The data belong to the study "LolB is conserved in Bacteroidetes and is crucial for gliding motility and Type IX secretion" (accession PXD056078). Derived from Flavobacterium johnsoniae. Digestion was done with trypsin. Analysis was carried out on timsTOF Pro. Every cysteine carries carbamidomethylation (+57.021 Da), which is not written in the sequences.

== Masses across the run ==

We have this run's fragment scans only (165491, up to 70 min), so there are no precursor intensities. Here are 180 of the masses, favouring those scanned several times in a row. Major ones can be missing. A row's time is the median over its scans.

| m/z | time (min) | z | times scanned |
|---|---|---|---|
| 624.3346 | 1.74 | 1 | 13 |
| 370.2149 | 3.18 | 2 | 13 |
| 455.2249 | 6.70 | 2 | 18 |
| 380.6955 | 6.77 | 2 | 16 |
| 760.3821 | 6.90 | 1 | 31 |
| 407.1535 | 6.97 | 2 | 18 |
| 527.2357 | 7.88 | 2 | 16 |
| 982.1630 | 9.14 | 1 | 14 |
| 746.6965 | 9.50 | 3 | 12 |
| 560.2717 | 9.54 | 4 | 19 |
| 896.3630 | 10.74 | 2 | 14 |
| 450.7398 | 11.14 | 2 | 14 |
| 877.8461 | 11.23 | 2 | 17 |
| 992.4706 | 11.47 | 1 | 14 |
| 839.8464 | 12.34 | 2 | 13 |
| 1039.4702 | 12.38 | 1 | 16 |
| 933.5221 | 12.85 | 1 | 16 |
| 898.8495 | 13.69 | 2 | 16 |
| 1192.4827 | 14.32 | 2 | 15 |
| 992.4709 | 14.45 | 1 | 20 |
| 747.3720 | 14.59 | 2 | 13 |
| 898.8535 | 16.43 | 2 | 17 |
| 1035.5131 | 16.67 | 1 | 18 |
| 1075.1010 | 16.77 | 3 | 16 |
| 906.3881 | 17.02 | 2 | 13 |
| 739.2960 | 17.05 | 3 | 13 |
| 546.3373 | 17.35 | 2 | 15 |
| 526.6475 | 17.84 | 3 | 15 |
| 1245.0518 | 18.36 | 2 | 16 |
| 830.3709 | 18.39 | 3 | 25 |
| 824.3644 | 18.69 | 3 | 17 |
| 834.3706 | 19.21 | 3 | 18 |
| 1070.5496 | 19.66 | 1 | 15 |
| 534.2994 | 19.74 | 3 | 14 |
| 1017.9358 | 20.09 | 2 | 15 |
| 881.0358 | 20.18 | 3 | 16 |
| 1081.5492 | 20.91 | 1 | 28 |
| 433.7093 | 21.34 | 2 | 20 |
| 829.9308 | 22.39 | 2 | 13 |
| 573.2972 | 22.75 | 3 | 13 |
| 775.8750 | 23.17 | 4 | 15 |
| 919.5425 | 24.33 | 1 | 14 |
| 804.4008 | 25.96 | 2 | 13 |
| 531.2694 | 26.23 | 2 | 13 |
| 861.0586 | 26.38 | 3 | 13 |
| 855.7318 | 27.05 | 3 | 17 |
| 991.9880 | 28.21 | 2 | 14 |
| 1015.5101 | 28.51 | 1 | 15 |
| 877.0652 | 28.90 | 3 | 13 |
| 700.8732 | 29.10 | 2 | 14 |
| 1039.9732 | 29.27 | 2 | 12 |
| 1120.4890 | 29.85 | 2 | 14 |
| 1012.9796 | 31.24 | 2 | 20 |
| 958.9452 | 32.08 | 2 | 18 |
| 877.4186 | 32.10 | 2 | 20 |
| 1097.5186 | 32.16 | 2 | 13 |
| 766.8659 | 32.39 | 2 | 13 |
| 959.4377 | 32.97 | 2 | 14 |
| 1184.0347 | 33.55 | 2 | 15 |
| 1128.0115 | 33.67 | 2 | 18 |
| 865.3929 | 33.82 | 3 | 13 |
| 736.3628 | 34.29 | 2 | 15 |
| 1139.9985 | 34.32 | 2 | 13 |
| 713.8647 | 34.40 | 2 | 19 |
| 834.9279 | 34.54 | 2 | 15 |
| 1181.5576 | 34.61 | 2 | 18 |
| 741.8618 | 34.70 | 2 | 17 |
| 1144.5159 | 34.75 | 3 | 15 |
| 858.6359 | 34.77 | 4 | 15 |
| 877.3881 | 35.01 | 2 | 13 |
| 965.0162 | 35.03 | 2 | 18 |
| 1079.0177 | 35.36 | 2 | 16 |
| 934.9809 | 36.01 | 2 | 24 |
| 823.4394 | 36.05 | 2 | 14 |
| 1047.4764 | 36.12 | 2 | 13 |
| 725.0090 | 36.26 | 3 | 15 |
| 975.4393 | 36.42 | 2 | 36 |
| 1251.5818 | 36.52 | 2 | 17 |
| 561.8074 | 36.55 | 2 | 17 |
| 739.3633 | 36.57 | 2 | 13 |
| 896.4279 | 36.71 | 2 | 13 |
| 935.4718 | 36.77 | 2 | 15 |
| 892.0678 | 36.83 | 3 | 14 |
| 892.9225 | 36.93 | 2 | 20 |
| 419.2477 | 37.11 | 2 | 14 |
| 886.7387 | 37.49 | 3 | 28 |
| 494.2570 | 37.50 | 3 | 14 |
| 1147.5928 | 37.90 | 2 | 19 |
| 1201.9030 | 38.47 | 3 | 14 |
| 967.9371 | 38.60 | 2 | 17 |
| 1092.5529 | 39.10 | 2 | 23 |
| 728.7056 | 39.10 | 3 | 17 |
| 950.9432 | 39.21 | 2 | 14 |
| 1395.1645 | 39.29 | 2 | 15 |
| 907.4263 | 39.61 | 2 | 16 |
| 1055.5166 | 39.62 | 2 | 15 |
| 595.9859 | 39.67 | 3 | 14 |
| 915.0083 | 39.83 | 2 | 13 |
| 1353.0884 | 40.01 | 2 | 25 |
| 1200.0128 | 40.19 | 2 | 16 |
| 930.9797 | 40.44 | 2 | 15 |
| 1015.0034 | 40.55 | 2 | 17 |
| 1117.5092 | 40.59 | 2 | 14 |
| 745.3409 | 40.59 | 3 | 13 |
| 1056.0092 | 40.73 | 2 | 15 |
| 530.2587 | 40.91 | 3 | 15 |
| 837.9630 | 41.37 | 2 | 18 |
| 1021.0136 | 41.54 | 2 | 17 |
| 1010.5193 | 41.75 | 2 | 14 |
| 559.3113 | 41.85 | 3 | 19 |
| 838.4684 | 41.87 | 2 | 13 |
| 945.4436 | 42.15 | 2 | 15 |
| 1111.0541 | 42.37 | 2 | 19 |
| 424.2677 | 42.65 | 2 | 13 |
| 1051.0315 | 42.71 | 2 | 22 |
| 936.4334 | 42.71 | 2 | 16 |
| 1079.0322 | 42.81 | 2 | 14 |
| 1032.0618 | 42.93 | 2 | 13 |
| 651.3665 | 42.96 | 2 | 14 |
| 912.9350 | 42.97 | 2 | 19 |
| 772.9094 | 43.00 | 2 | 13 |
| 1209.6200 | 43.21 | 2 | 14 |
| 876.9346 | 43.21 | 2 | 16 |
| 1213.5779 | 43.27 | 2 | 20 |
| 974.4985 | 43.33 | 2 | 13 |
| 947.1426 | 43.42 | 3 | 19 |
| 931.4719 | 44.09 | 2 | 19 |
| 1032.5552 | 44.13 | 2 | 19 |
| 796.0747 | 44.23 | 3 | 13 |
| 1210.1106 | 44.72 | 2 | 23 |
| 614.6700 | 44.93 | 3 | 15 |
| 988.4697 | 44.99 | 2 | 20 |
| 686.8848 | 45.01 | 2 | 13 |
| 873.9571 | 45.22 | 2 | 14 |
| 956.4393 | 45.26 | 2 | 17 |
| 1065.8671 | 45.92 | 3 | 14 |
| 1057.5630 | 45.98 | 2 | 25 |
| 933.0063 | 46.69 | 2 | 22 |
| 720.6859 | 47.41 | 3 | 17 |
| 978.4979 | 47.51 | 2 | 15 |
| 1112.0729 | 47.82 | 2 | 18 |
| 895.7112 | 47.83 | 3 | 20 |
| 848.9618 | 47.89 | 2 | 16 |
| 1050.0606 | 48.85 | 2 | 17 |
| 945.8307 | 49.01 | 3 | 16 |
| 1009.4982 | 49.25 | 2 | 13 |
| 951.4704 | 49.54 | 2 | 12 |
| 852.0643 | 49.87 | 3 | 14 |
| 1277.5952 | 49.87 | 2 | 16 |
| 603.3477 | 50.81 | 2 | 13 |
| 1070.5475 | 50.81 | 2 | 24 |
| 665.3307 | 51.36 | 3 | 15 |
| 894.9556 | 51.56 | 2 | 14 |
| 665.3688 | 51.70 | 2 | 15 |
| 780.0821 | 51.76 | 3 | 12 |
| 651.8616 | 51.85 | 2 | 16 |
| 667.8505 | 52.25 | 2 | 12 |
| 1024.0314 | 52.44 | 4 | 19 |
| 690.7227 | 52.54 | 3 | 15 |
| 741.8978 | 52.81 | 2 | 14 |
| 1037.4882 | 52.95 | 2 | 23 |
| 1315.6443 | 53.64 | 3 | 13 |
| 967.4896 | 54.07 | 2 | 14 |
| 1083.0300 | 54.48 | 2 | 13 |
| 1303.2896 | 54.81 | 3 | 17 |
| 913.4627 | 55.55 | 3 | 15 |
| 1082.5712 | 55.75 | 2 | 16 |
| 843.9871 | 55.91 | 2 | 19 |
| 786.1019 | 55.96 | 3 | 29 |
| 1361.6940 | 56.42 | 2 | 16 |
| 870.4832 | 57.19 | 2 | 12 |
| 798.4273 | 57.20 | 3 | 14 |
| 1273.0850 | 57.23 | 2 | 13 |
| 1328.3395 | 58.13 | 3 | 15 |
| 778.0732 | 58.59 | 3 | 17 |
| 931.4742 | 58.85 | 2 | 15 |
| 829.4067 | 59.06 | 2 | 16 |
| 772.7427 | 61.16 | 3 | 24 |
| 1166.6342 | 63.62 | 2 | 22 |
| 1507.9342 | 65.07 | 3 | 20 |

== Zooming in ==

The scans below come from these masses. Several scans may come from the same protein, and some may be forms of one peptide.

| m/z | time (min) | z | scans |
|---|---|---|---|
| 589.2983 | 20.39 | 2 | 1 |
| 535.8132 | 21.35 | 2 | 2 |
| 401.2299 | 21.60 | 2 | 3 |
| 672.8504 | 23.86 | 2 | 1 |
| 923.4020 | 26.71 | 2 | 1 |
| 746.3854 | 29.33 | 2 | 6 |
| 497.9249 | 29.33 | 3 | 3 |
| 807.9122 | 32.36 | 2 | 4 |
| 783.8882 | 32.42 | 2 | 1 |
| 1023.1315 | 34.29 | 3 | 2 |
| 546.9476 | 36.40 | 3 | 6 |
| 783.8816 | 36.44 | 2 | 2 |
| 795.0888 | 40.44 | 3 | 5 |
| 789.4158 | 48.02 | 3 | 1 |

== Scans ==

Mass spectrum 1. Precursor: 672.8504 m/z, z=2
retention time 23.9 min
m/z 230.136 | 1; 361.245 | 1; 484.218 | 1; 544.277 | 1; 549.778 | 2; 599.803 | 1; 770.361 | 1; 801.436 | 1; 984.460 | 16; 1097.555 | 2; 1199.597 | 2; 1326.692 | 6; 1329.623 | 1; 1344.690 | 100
Leading candidate: CNLRPEVDITK [confident]
Identified fragments:
- 361.245: y3
- 484.218: b8-NH3(2+)
- 599.803: b10(2+)
- 770.361: b6
- 801.436: y7
- 984.460: b8
- 1097.555: b9
- 1344.690: p

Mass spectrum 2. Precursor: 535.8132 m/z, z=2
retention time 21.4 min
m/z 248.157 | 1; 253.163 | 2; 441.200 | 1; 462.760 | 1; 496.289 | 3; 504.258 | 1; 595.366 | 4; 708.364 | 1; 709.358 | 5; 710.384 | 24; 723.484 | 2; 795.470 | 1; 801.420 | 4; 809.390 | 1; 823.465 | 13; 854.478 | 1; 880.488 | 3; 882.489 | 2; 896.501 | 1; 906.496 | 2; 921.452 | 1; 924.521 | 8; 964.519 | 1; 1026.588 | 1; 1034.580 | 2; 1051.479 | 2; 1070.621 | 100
Compared with scan 1, this peptide measures about 274.07 Da lighter. The peaks in common include scan 1's y7. Shifted by that mass, divided by the ion's charge: that scan's b6 to 496.289 (b4 here), b8 to 710.384 (b6 here), b9 to 823.465 (b7 here), b10(2+) to 462.760 (b8(2+) here).
Leading candidate: LRPEVDITK [confident]
Identified fragments:
- 248.157: y2
- 253.163: b2-NH3
- 441.200: int(PEVD)
- 462.760: b8(2+)
- 496.289: b4
- 595.366: b5
- 710.384: b6
- 795.470: a7
- 801.420: y7
- 823.465: b7
- 906.496: b8-H2O
- 924.521: b8
- 1070.621: p

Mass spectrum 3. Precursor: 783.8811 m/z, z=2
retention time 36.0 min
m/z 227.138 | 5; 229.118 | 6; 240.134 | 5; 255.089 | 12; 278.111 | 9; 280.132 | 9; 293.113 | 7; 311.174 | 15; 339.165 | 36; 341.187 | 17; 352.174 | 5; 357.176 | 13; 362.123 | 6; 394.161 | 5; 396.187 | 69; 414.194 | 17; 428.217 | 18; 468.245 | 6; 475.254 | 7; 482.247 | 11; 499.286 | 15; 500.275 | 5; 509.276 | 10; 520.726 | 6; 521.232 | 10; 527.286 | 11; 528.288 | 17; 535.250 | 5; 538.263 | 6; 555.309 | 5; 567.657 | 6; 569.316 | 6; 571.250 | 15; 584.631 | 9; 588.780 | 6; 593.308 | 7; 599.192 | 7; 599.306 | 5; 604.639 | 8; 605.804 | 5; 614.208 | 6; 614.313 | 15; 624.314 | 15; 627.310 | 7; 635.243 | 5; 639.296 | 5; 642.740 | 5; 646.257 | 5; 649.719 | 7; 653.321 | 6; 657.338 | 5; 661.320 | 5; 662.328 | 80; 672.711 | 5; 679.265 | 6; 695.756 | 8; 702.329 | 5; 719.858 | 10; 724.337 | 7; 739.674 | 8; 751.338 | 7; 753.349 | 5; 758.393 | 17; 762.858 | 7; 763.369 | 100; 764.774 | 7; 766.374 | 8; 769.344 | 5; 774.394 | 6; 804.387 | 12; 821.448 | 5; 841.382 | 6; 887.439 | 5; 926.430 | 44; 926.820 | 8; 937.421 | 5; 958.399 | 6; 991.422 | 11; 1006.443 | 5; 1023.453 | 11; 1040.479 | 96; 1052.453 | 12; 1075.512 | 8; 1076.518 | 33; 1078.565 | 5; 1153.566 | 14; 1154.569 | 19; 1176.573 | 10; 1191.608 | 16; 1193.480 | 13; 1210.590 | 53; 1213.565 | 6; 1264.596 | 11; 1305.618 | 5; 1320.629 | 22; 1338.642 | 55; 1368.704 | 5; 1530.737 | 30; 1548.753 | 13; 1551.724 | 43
Leading candidate: EVGAGLNYTYNN[Ammonia-loss]LR [doubtful]; else EVGAGLNYTYN[Ammonia-loss]NLR [doubtful]
The peaks do not settle the modification site.
Identified fragments for the leading candidate:
- 229.118: b2
- 278.111: int(NY)
- 339.165: b4-H2O
- 357.176: b4
- 396.187: b5-H2O
- 414.194: b5
- 499.286: a6
- 509.276: b6-H2O
- 527.286: b6
- 605.804: y10(2+)
- 661.320: y12-NH3(2+)
- 662.328: y5
- 763.369: y6
- 804.387: b8
- 887.439: b9-H2O
- 926.430: y7
- 1023.453: y8-NH3
- 1040.479: y8
- 1153.566: y9
- 1154.569: y9 13C
- 1210.590: y10
- 1264.596: y11-NH3
- 1320.629: y12-H2O
- 1338.642: y12

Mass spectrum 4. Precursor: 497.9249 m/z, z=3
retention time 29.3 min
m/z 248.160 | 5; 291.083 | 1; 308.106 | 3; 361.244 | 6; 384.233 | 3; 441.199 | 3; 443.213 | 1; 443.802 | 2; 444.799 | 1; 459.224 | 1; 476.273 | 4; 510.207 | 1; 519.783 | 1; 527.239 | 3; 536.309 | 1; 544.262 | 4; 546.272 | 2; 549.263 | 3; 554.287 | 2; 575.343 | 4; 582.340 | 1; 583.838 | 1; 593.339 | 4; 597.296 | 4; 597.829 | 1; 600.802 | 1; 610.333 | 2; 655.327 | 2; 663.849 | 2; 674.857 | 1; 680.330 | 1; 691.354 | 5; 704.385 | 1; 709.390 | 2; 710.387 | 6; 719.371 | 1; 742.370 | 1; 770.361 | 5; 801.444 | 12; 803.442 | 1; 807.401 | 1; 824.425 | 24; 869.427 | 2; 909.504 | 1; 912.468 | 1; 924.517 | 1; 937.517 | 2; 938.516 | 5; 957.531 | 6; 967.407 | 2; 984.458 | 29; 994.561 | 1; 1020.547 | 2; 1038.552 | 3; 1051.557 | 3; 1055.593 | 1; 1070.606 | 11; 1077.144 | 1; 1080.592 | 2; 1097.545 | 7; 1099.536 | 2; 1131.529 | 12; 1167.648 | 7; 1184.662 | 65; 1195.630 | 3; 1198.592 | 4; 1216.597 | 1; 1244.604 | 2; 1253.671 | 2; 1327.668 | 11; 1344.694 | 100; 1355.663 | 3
Relative to scan 1, this peptide measures about 147.07 Da heavier. Recurring here: scan 1's y3 and y7. Shifted by that mass: that scan's b8 to 1131.529 (b9 here), b9 to 1244.604 (b10 here).
Leading candidate: FCNLRPEVDITK [confident]
Identified fragments:
- 248.160: y2
- 308.106: b2
- 361.244: y3
- 384.233: int(NLR)
- 441.199: int(PEVD)
- 459.224: b7(2+)
- 476.273: y4
- 544.262: int(CNLR)
- 575.343: y5
- 583.838: y10-H2O(2+)
- 655.327: int(PEVDIT)
- 663.849: y11-H2O(2+)
- 704.385: y6
- 801.444: y7
- 957.531: y8
- 1070.606: y9
- 1131.529: b9
- 1167.648: y10-NH3
- 1184.662: y10
- 1244.604: b10
- 1327.668: b11-H2O
- 1344.694: y11

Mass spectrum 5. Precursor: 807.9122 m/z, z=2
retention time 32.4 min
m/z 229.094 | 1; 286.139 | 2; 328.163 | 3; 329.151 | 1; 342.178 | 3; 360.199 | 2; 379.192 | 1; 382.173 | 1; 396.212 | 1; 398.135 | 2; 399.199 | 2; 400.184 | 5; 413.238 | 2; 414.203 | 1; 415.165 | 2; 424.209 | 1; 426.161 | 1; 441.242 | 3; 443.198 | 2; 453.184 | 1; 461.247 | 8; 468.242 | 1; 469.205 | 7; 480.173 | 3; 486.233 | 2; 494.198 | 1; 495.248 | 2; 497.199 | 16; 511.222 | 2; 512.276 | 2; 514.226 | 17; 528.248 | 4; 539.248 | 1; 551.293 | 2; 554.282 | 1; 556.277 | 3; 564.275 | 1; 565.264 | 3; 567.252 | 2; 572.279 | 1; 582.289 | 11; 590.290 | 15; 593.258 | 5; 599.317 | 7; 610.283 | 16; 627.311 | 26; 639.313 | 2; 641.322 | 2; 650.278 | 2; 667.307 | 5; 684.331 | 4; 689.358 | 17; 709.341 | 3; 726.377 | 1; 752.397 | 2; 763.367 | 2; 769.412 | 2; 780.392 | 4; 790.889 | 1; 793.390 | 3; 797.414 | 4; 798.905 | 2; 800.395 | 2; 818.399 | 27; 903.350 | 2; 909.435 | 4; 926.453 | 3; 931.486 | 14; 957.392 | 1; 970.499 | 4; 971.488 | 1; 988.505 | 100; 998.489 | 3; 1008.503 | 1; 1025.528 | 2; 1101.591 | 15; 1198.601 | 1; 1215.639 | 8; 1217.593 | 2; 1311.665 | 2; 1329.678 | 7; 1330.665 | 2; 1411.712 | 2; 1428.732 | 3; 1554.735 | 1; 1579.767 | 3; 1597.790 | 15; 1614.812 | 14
Leading candidate: ADVNNIGLEVETNAR [confident]
Identified fragments:
- 229.094: int(NN)
- 286.139: b3
- 328.163: int(VNN)
- 342.178: int(NNI)
- 360.199: y3
- 382.173: b4-H2O
- 399.199: int(NNIG)
- 400.184: b4
- 413.238: int(IGLE)
- 461.247: y4
- 486.233: a5
- 497.199: b5-NH3
- 514.226: b5
- 551.293: y10(2+)
- 572.279: y5-H2O
- 590.290: y5
- 599.317: y11-H2O(2+)
- 610.283: b6-NH3
- 627.311: b6
- 667.307: b7-NH3
- 684.331: b7
- 689.358: y6
- 780.392: b8-NH3
- 797.414: b8
- 798.905: p-H2O(2+)
- 800.395: y7-H2O
- 818.399: y7
- 909.435: b9-NH3
- 926.453: b9
- 931.486: y8
- 970.499: y9-H2O
- 971.488: y9-NH3
- 988.505: y9
- 1008.503: b10-NH3
- 1025.528: b10
- 1101.591: y10
- 1198.601: y11-NH3
- 1215.639: y11
- 1311.665: y12-H2O
- 1329.678: y12
- 1411.712: y13-NH3
- 1428.732: y13
- 1614.812: p

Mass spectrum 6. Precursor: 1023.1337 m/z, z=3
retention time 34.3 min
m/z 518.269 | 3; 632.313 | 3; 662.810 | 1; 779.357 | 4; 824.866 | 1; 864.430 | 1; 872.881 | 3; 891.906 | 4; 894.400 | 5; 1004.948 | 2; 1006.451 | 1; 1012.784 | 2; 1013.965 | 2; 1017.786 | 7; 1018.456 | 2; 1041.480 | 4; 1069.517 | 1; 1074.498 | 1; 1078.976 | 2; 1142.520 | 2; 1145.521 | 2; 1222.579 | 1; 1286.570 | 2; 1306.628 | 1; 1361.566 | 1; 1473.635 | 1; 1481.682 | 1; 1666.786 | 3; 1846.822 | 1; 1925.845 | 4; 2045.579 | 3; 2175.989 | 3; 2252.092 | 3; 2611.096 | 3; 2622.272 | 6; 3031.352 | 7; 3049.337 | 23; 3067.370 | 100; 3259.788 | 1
Leading candidate: TVQKPEYDNFTGTNADGSTFDFNGNTAR [fairly confident]
Identified fragments:
- 518.269: y5
- 632.313: y6
- 872.881: y17(2+)
- 894.400: y8
- 1004.948: b19-H2O(2+)
- 1013.965: b19(2+)
- 1041.480: y9
- 1078.976: b20-NH3(2+)
- 1142.520: y10
- 1222.579: b10
- 1286.570: y12
- 1361.566: y25-NH3(2+)
- 1481.682: b13
- 1666.786: b15
- 1925.845: b18
- 2611.096: y24
- 3067.370: p

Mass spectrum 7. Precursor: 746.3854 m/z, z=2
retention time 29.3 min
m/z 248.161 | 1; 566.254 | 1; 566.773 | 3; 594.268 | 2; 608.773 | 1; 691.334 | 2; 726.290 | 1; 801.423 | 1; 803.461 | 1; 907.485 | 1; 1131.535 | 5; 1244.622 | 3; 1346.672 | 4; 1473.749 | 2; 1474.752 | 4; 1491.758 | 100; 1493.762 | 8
The same neutral mass as scan 4, in a different charge state and at about the same time. The peaks in common include scan 4's b9, b10 and y2.
Leading candidate: FCNLRPEVDITK [leaning]
Identified fragments:
- 248.161: y2
- 691.334: b5
- 801.423: y7
- 1131.535: b9
- 1244.622: b10
- 1491.758: p

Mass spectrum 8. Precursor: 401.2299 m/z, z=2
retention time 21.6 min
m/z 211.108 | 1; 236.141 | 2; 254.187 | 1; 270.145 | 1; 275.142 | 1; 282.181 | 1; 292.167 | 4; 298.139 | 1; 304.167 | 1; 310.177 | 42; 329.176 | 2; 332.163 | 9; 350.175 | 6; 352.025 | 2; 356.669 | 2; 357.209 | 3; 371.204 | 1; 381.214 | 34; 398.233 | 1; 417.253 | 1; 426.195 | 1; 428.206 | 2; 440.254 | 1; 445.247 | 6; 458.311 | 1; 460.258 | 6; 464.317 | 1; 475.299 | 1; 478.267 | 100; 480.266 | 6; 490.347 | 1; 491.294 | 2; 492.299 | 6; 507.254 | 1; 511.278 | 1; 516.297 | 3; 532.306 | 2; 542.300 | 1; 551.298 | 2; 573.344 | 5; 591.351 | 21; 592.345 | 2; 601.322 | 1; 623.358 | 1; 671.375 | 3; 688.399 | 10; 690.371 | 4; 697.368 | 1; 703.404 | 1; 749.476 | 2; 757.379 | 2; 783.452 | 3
Leading candidate: [Gln->pyro-Glu]-QVLPAYK [confident]
Identified fragments:
- 211.108: b2
- 282.181: int(LPA)
- 292.167: y2-H2O
- 310.177: y2
- 332.163: int(PAY)
- 381.214: y3
- 445.247: int(LPAY)
- 460.258: y4-H2O
- 478.267: y4
- 591.351: y5

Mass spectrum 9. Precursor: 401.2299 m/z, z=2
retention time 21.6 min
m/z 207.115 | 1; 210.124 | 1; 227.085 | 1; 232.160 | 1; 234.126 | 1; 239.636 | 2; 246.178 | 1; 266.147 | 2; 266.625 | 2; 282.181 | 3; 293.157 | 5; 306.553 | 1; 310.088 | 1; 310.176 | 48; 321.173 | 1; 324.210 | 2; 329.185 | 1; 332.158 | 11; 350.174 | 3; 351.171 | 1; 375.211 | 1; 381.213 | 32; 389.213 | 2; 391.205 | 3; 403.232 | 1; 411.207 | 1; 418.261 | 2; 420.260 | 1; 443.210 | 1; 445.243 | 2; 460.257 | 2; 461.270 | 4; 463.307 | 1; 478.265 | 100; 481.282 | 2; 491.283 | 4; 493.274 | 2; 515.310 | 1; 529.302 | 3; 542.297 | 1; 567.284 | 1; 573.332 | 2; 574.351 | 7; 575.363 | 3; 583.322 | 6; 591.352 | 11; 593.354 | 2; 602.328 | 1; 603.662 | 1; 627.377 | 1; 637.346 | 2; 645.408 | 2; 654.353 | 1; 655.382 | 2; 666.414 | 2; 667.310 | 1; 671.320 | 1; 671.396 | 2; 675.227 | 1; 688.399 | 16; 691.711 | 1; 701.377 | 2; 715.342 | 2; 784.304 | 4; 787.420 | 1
Same precursor as scan 8 and at about the same time. The peaks in common include scan 8's y2, y3, y4 and y5.
Leading candidate: [Gln->pyro-Glu]-QVLPAYK [confident]
Identified fragments:
- 239.636: y4(2+)
- 282.181: int(LPA)
- 310.176: y2
- 332.158: int(PAY)
- 381.213: y3
- 403.232: b4-H2O
- 445.243: int(LPAY)
- 460.257: y4-H2O
- 478.265: y4
- 591.352: y5

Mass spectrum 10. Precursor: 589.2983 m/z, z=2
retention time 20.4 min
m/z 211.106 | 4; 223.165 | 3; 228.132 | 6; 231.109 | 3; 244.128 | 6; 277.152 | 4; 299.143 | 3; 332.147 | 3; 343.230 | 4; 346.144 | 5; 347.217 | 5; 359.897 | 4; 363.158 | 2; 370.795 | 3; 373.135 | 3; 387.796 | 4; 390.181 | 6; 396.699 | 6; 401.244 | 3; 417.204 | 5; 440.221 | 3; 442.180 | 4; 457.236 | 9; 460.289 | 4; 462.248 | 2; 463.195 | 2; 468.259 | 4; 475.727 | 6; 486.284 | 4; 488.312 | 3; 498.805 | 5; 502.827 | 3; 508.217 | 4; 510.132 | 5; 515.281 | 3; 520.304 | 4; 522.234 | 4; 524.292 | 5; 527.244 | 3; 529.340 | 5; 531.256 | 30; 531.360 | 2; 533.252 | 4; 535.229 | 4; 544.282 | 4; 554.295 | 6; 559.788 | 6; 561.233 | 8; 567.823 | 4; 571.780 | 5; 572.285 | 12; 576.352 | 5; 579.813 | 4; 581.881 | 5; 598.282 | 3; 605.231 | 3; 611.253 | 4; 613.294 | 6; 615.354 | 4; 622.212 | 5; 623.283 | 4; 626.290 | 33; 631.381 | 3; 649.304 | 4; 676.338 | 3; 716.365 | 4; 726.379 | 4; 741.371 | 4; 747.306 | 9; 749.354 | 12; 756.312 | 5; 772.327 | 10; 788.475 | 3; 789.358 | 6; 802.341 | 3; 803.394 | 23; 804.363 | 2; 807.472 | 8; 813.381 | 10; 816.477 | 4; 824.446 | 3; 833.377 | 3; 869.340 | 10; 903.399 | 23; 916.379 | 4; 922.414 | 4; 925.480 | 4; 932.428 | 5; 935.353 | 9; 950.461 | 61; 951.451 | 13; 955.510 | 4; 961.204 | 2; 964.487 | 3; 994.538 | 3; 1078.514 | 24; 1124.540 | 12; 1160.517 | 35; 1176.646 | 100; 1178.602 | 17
Leading candidate: VQFSYYDKK [confident]
Identified fragments:
- 211.106: b2-NH3
- 228.132: b2
- 277.152: y4(2+)
- 475.727: y7(2+)
- 531.256: y8-NH3(2+)
- 561.233: int(FSYY)
- 716.365: y5
- 803.394: y6
- 903.399: b7
- 950.461: y7
- 1078.514: y8

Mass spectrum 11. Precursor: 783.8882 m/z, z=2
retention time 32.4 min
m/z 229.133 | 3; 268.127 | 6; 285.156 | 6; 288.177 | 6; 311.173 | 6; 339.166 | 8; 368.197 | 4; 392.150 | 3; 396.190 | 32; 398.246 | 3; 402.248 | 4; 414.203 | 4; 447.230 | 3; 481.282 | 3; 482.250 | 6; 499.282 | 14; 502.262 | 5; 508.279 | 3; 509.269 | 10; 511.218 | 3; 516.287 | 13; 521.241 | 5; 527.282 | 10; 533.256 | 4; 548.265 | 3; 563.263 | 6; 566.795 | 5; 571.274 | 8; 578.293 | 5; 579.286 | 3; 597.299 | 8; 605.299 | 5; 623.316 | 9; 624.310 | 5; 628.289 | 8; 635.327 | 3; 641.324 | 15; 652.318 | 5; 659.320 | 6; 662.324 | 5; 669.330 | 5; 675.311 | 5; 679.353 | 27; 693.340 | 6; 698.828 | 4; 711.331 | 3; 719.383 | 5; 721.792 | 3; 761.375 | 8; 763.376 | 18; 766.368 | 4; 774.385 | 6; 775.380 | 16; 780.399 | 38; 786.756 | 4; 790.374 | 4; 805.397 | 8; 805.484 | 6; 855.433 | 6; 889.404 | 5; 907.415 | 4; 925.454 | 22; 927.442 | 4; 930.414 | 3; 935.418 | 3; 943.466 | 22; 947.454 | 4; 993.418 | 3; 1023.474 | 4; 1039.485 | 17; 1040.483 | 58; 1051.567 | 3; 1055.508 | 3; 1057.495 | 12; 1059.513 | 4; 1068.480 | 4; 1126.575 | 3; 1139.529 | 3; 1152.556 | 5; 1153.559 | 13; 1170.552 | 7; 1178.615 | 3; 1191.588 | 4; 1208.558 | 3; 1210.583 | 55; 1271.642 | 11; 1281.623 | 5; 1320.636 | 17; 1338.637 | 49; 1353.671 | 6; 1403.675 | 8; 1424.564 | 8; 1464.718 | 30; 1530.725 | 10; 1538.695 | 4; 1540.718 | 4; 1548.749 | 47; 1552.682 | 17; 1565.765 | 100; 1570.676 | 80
Leading candidate: EVGAGLN[Ammonia-loss]YTYNNLR [leaning]
Identified fragments:
- 268.127: b3-H2O
- 285.156: int(VGAG)
- 339.166: b4-H2O
- 396.190: b5-H2O
- 402.248: y3
- 414.203: b5
- 509.269: b6-H2O
- 516.287: y4
- 527.282: b6
- 624.310: b7
- 641.324: y11(2+)
- 662.324: y5-NH3
- 679.353: y5
- 763.376: y6-NH3
- 775.380: p-NH3(2+)
- 780.399: y6
- 925.454: y7-H2O
- 943.466: y7
- 1040.483: y8
- 1153.559: y9
- 1210.583: y10
- 1281.623: y11
- 1320.636: y12-H2O
- 1338.637: y12

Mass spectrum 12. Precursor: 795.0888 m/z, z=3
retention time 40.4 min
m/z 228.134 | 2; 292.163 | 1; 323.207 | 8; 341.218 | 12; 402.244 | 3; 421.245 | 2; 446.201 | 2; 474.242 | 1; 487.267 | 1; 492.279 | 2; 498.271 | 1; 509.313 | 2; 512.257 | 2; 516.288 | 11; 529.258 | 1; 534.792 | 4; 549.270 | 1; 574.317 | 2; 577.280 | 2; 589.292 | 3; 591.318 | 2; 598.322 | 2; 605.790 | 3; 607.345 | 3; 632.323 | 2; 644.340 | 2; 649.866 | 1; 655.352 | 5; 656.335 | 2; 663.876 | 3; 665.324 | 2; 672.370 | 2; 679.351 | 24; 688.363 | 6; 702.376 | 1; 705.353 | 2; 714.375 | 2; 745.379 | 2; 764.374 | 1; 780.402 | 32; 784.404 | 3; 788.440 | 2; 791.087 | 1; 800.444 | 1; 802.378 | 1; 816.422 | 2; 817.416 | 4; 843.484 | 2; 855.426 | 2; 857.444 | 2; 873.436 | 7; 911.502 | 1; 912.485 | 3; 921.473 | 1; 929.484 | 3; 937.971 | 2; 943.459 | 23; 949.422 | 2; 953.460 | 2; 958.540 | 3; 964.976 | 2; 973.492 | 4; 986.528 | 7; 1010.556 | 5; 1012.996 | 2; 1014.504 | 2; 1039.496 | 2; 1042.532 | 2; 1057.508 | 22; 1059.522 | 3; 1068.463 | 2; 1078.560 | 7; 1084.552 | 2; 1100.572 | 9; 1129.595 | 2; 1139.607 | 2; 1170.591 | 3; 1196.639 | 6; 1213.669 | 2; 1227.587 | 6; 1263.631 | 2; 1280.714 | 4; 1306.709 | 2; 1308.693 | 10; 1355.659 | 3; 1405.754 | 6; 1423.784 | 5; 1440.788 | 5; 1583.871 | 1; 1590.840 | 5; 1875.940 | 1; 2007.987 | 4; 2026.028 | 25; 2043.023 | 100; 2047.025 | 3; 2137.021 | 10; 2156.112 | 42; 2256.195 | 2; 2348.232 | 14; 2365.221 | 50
Leading candidate: QVLPAYKEVGAGLNYTYNNLR [confident]
Identified fragments:
- 228.134: b2
- 292.163: int(YK)
- 323.207: b3-H2O
- 341.218: b3
- 402.244: y3
- 421.245: b4-NH3
- 492.279: b5-NH3
- 509.313: b5
- 516.288: y4
- 529.258: y8(2+)
- 534.792: b10-NH3(2+)
- 577.280: y9-NH3(2+)
- 598.322: b12-H2O(2+)
- 605.790: y10-NH3(2+)
- 655.352: b6-NH3
- 663.876: b13(2+)
- 672.370: b6
- 679.351: y5
- 688.363: int(PAYKEV)
- 780.402: y6
- 911.502: b8-H2O
- 912.485: b8-NH3
- 937.971: y16(2+)
- 943.459: y7
- 964.976: y17-NH3(2+)
- 973.492: y17(2+)
- 1010.556: b9-H2O
- 1012.996: y18-H2O(2+)
- 1039.496: y8-H2O
- 1057.508: y8
- 1078.560: y19(2+)
- 1139.607: b11-NH3
- 1170.591: y9
- 1196.639: b12-NH3
- 1213.669: b12
- 1355.659: y12
- 1440.788: b14
- 2026.028: y18-NH3
- 2043.023: y18
- 2156.112: y19

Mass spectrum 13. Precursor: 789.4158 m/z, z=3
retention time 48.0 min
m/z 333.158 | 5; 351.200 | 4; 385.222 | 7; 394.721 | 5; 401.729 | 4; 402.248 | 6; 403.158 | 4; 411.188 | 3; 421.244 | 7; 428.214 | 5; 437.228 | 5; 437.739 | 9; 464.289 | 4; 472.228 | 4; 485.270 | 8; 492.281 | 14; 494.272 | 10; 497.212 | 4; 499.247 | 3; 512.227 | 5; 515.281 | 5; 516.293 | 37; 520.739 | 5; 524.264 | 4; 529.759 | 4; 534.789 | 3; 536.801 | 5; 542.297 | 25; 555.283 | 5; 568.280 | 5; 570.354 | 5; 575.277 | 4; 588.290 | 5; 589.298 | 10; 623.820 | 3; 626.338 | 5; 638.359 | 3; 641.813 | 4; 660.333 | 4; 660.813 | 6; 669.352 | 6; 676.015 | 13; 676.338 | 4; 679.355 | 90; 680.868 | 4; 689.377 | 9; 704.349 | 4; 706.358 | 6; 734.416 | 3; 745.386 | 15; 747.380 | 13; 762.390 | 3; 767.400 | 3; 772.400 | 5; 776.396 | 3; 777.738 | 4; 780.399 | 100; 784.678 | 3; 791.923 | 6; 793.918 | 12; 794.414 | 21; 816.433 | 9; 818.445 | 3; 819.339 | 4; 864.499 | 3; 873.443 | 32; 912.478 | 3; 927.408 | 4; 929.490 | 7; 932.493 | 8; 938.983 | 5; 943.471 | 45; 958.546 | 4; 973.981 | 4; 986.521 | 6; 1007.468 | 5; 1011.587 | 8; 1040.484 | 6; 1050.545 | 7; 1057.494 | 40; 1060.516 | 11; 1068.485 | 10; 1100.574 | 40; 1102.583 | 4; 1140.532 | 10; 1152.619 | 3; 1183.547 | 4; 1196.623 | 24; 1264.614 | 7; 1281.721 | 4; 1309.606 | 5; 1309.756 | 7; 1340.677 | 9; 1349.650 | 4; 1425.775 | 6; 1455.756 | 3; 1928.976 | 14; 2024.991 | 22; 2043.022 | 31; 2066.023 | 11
Compared with scan 12, this peptide measures about 17.02 Da lighter. Shared peaks include that scan's y3, y4, y5, y6, y7, y8 and y18. Moved by the same mass: scan 12's b12 to 1196.623.
Leading candidate: [Gln->pyro-Glu]-QVLPAYKEVGAGLNYTYNNLR [confident]
Identified fragments:
- 385.222: y3-NH3
- 402.248: y3
- 421.244: b4
- 464.289: a5
- 472.228: y7(2+)
- 492.281: b5
- 516.293: y4
- 520.739: y8-NH3(2+)
- 534.789: b10(2+)
- 589.298: int(PAYKE)
- 679.355: y5
- 762.390: y6-H2O
- 780.399: y6
- 793.918: b15(2+)
- 794.414: b15(2+) 13C
- 912.478: b8
- 943.471: y7
- 973.981: b18-H2O(2+)
- 1040.484: y8-NH3
- 1050.545: b10-H2O
- 1057.494: y8
- 1196.623: b12
- 1928.976: y17-NH3
- 2024.991: y18-H2O
- 2043.022: y18

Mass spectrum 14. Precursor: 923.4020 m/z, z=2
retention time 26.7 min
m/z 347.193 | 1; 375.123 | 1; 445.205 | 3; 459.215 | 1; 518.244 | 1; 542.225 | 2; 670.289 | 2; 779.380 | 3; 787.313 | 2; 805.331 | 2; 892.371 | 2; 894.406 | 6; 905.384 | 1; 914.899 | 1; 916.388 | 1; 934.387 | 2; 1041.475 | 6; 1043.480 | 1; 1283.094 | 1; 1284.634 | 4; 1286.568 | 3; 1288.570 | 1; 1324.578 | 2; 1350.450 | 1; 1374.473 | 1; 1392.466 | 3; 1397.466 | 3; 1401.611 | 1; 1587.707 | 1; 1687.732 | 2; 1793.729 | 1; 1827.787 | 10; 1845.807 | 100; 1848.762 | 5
Against scan 6, the neutral mass is about 1221.59 Da lighter. The peaks in common include that scan's y8, y9 and y12. Shifted by that mass: that scan's b15 to 445.205 (b5 here).
Leading candidate: TGTNADGSTFDFNGNTAR [fairly confident]
Identified fragments:
- 445.205: b5
- 542.225: b6-H2O
- 779.380: y7
- 805.331: b9
- 894.406: y8
- 914.899: p-NH3(2+)
- 934.387: b10-H2O
- 1041.475: y9
- 1286.568: y12
- 1401.611: y13
- 1687.732: y16
- 1845.807: p

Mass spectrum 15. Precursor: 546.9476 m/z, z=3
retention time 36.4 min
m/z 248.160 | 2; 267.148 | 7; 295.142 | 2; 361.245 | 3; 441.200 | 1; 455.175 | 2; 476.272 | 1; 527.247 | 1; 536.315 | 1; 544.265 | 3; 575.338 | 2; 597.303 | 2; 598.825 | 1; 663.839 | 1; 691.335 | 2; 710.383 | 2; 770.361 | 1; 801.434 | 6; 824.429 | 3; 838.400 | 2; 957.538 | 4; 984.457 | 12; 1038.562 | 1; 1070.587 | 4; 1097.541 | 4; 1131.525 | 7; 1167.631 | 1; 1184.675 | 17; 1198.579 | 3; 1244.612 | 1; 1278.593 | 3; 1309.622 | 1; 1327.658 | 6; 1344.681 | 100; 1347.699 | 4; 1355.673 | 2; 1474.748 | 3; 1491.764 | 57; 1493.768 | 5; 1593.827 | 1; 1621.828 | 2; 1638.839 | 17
Compared with scan 4, this peptide measures about 147.07 Da heavier. Shared peaks include that scan's y2, y3, y4, y5, y7, y8, y10 and y11. Moved by the same mass: scan 4's b2 to 455.175 (b3 here), b9 to 1278.593 (b10 here).
Leading candidate: FFCNLRPEVDITK [confident]
Identified fragments:
- 248.160: y2
- 267.148: a2
- 295.142: b2
- 361.245: y3
- 441.200: int(PEVD)
- 455.175: b3
- 476.272: y4
- 544.265: int(CNLR)
- 575.338: y5
- 663.839: y11-H2O(2+)
- 801.434: y7
- 838.400: b6
- 957.538: y8
- 1167.631: y10-NH3
- 1184.675: y10
- 1278.593: b10
- 1327.658: y11-NH3
- 1344.681: y11
- 1474.748: y12-NH3
- 1491.764: y12
- 1638.839: p

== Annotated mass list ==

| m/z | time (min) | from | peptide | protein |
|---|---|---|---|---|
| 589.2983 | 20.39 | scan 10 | VQFSYYDKK | Outer membrane receptor proteins, mostly Fe transport (A0A1M5H4G5) |
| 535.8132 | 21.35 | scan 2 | LRPEVDITK | Outer membrane receptor proteins, mostly Fe transport (A0A1M5H4G5) |
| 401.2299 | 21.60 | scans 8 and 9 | [Gln->pyro-Glu]-QVLPAYK | Outer membrane receptor proteins, mostly Fe transport (A0A1M5H4G5) |
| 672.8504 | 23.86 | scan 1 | CNLRPEVDITK | Outer membrane receptor proteins, mostly Fe transport (A0A1M5H4G5) |
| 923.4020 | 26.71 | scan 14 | TGTNADGSTFDFNGNTAR | Outer membrane receptor proteins, mostly Fe transport (A0A1M5H4G5) |
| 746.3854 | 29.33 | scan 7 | FCNLRPEVDITK (uncertain) | Outer membrane receptor proteins, mostly Fe transport (A0A1M5H4G5), if the peptide is right |
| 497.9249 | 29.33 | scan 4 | FCNLRPEVDITK | Outer membrane receptor proteins, mostly Fe transport (A0A1M5H4G5) |
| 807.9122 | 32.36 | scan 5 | ADVNNIGLEVETNAR | Outer membrane receptor proteins, mostly Fe transport (A0A1M5H4G5) |
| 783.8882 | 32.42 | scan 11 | EVGAGLN[Ammonia-loss]YTYNNLR (uncertain) | Outer membrane receptor proteins, mostly Fe transport (A0A1M5H4G5), if the peptide is right |
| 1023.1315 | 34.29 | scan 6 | TVQKPEYDNFTGTNADGSTFDFNGNTAR | Outer membrane receptor proteins, mostly Fe transport (A0A1M5H4G5) |
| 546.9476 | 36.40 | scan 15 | FFCNLRPEVDITK | Outer membrane receptor proteins, mostly Fe transport (A0A1M5H4G5) |
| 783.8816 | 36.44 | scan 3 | EVGAGLNYTYNN[Ammonia-loss]LR (only a guess) | Outer membrane receptor proteins, mostly Fe transport (A0A1M5H4G5), if the peptide is right |
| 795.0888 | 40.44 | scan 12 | QVLPAYKEVGAGLNYTYNNLR | Outer membrane receptor proteins, mostly Fe transport (A0A1M5H4G5) |
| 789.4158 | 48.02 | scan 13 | [Gln->pyro-Glu]-QVLPAYKEVGAGLNYTYNNLR | Outer membrane receptor proteins, mostly Fe transport (A0A1M5H4G5) |

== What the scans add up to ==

- Scans 1, 2, 4, 5, 6, 8, 9, 10, 12, 13, 14 and 15: 10 peptides of Outer membrane receptor proteins, mostly Fe transport (SAMN05444388_101690, A0A1M5H4G5). These scans cover residues 720-734, 745-772, 777-789, 795-803 and 811-831 of its 879 residues. Scans 3, 7 and 11 may belong here too.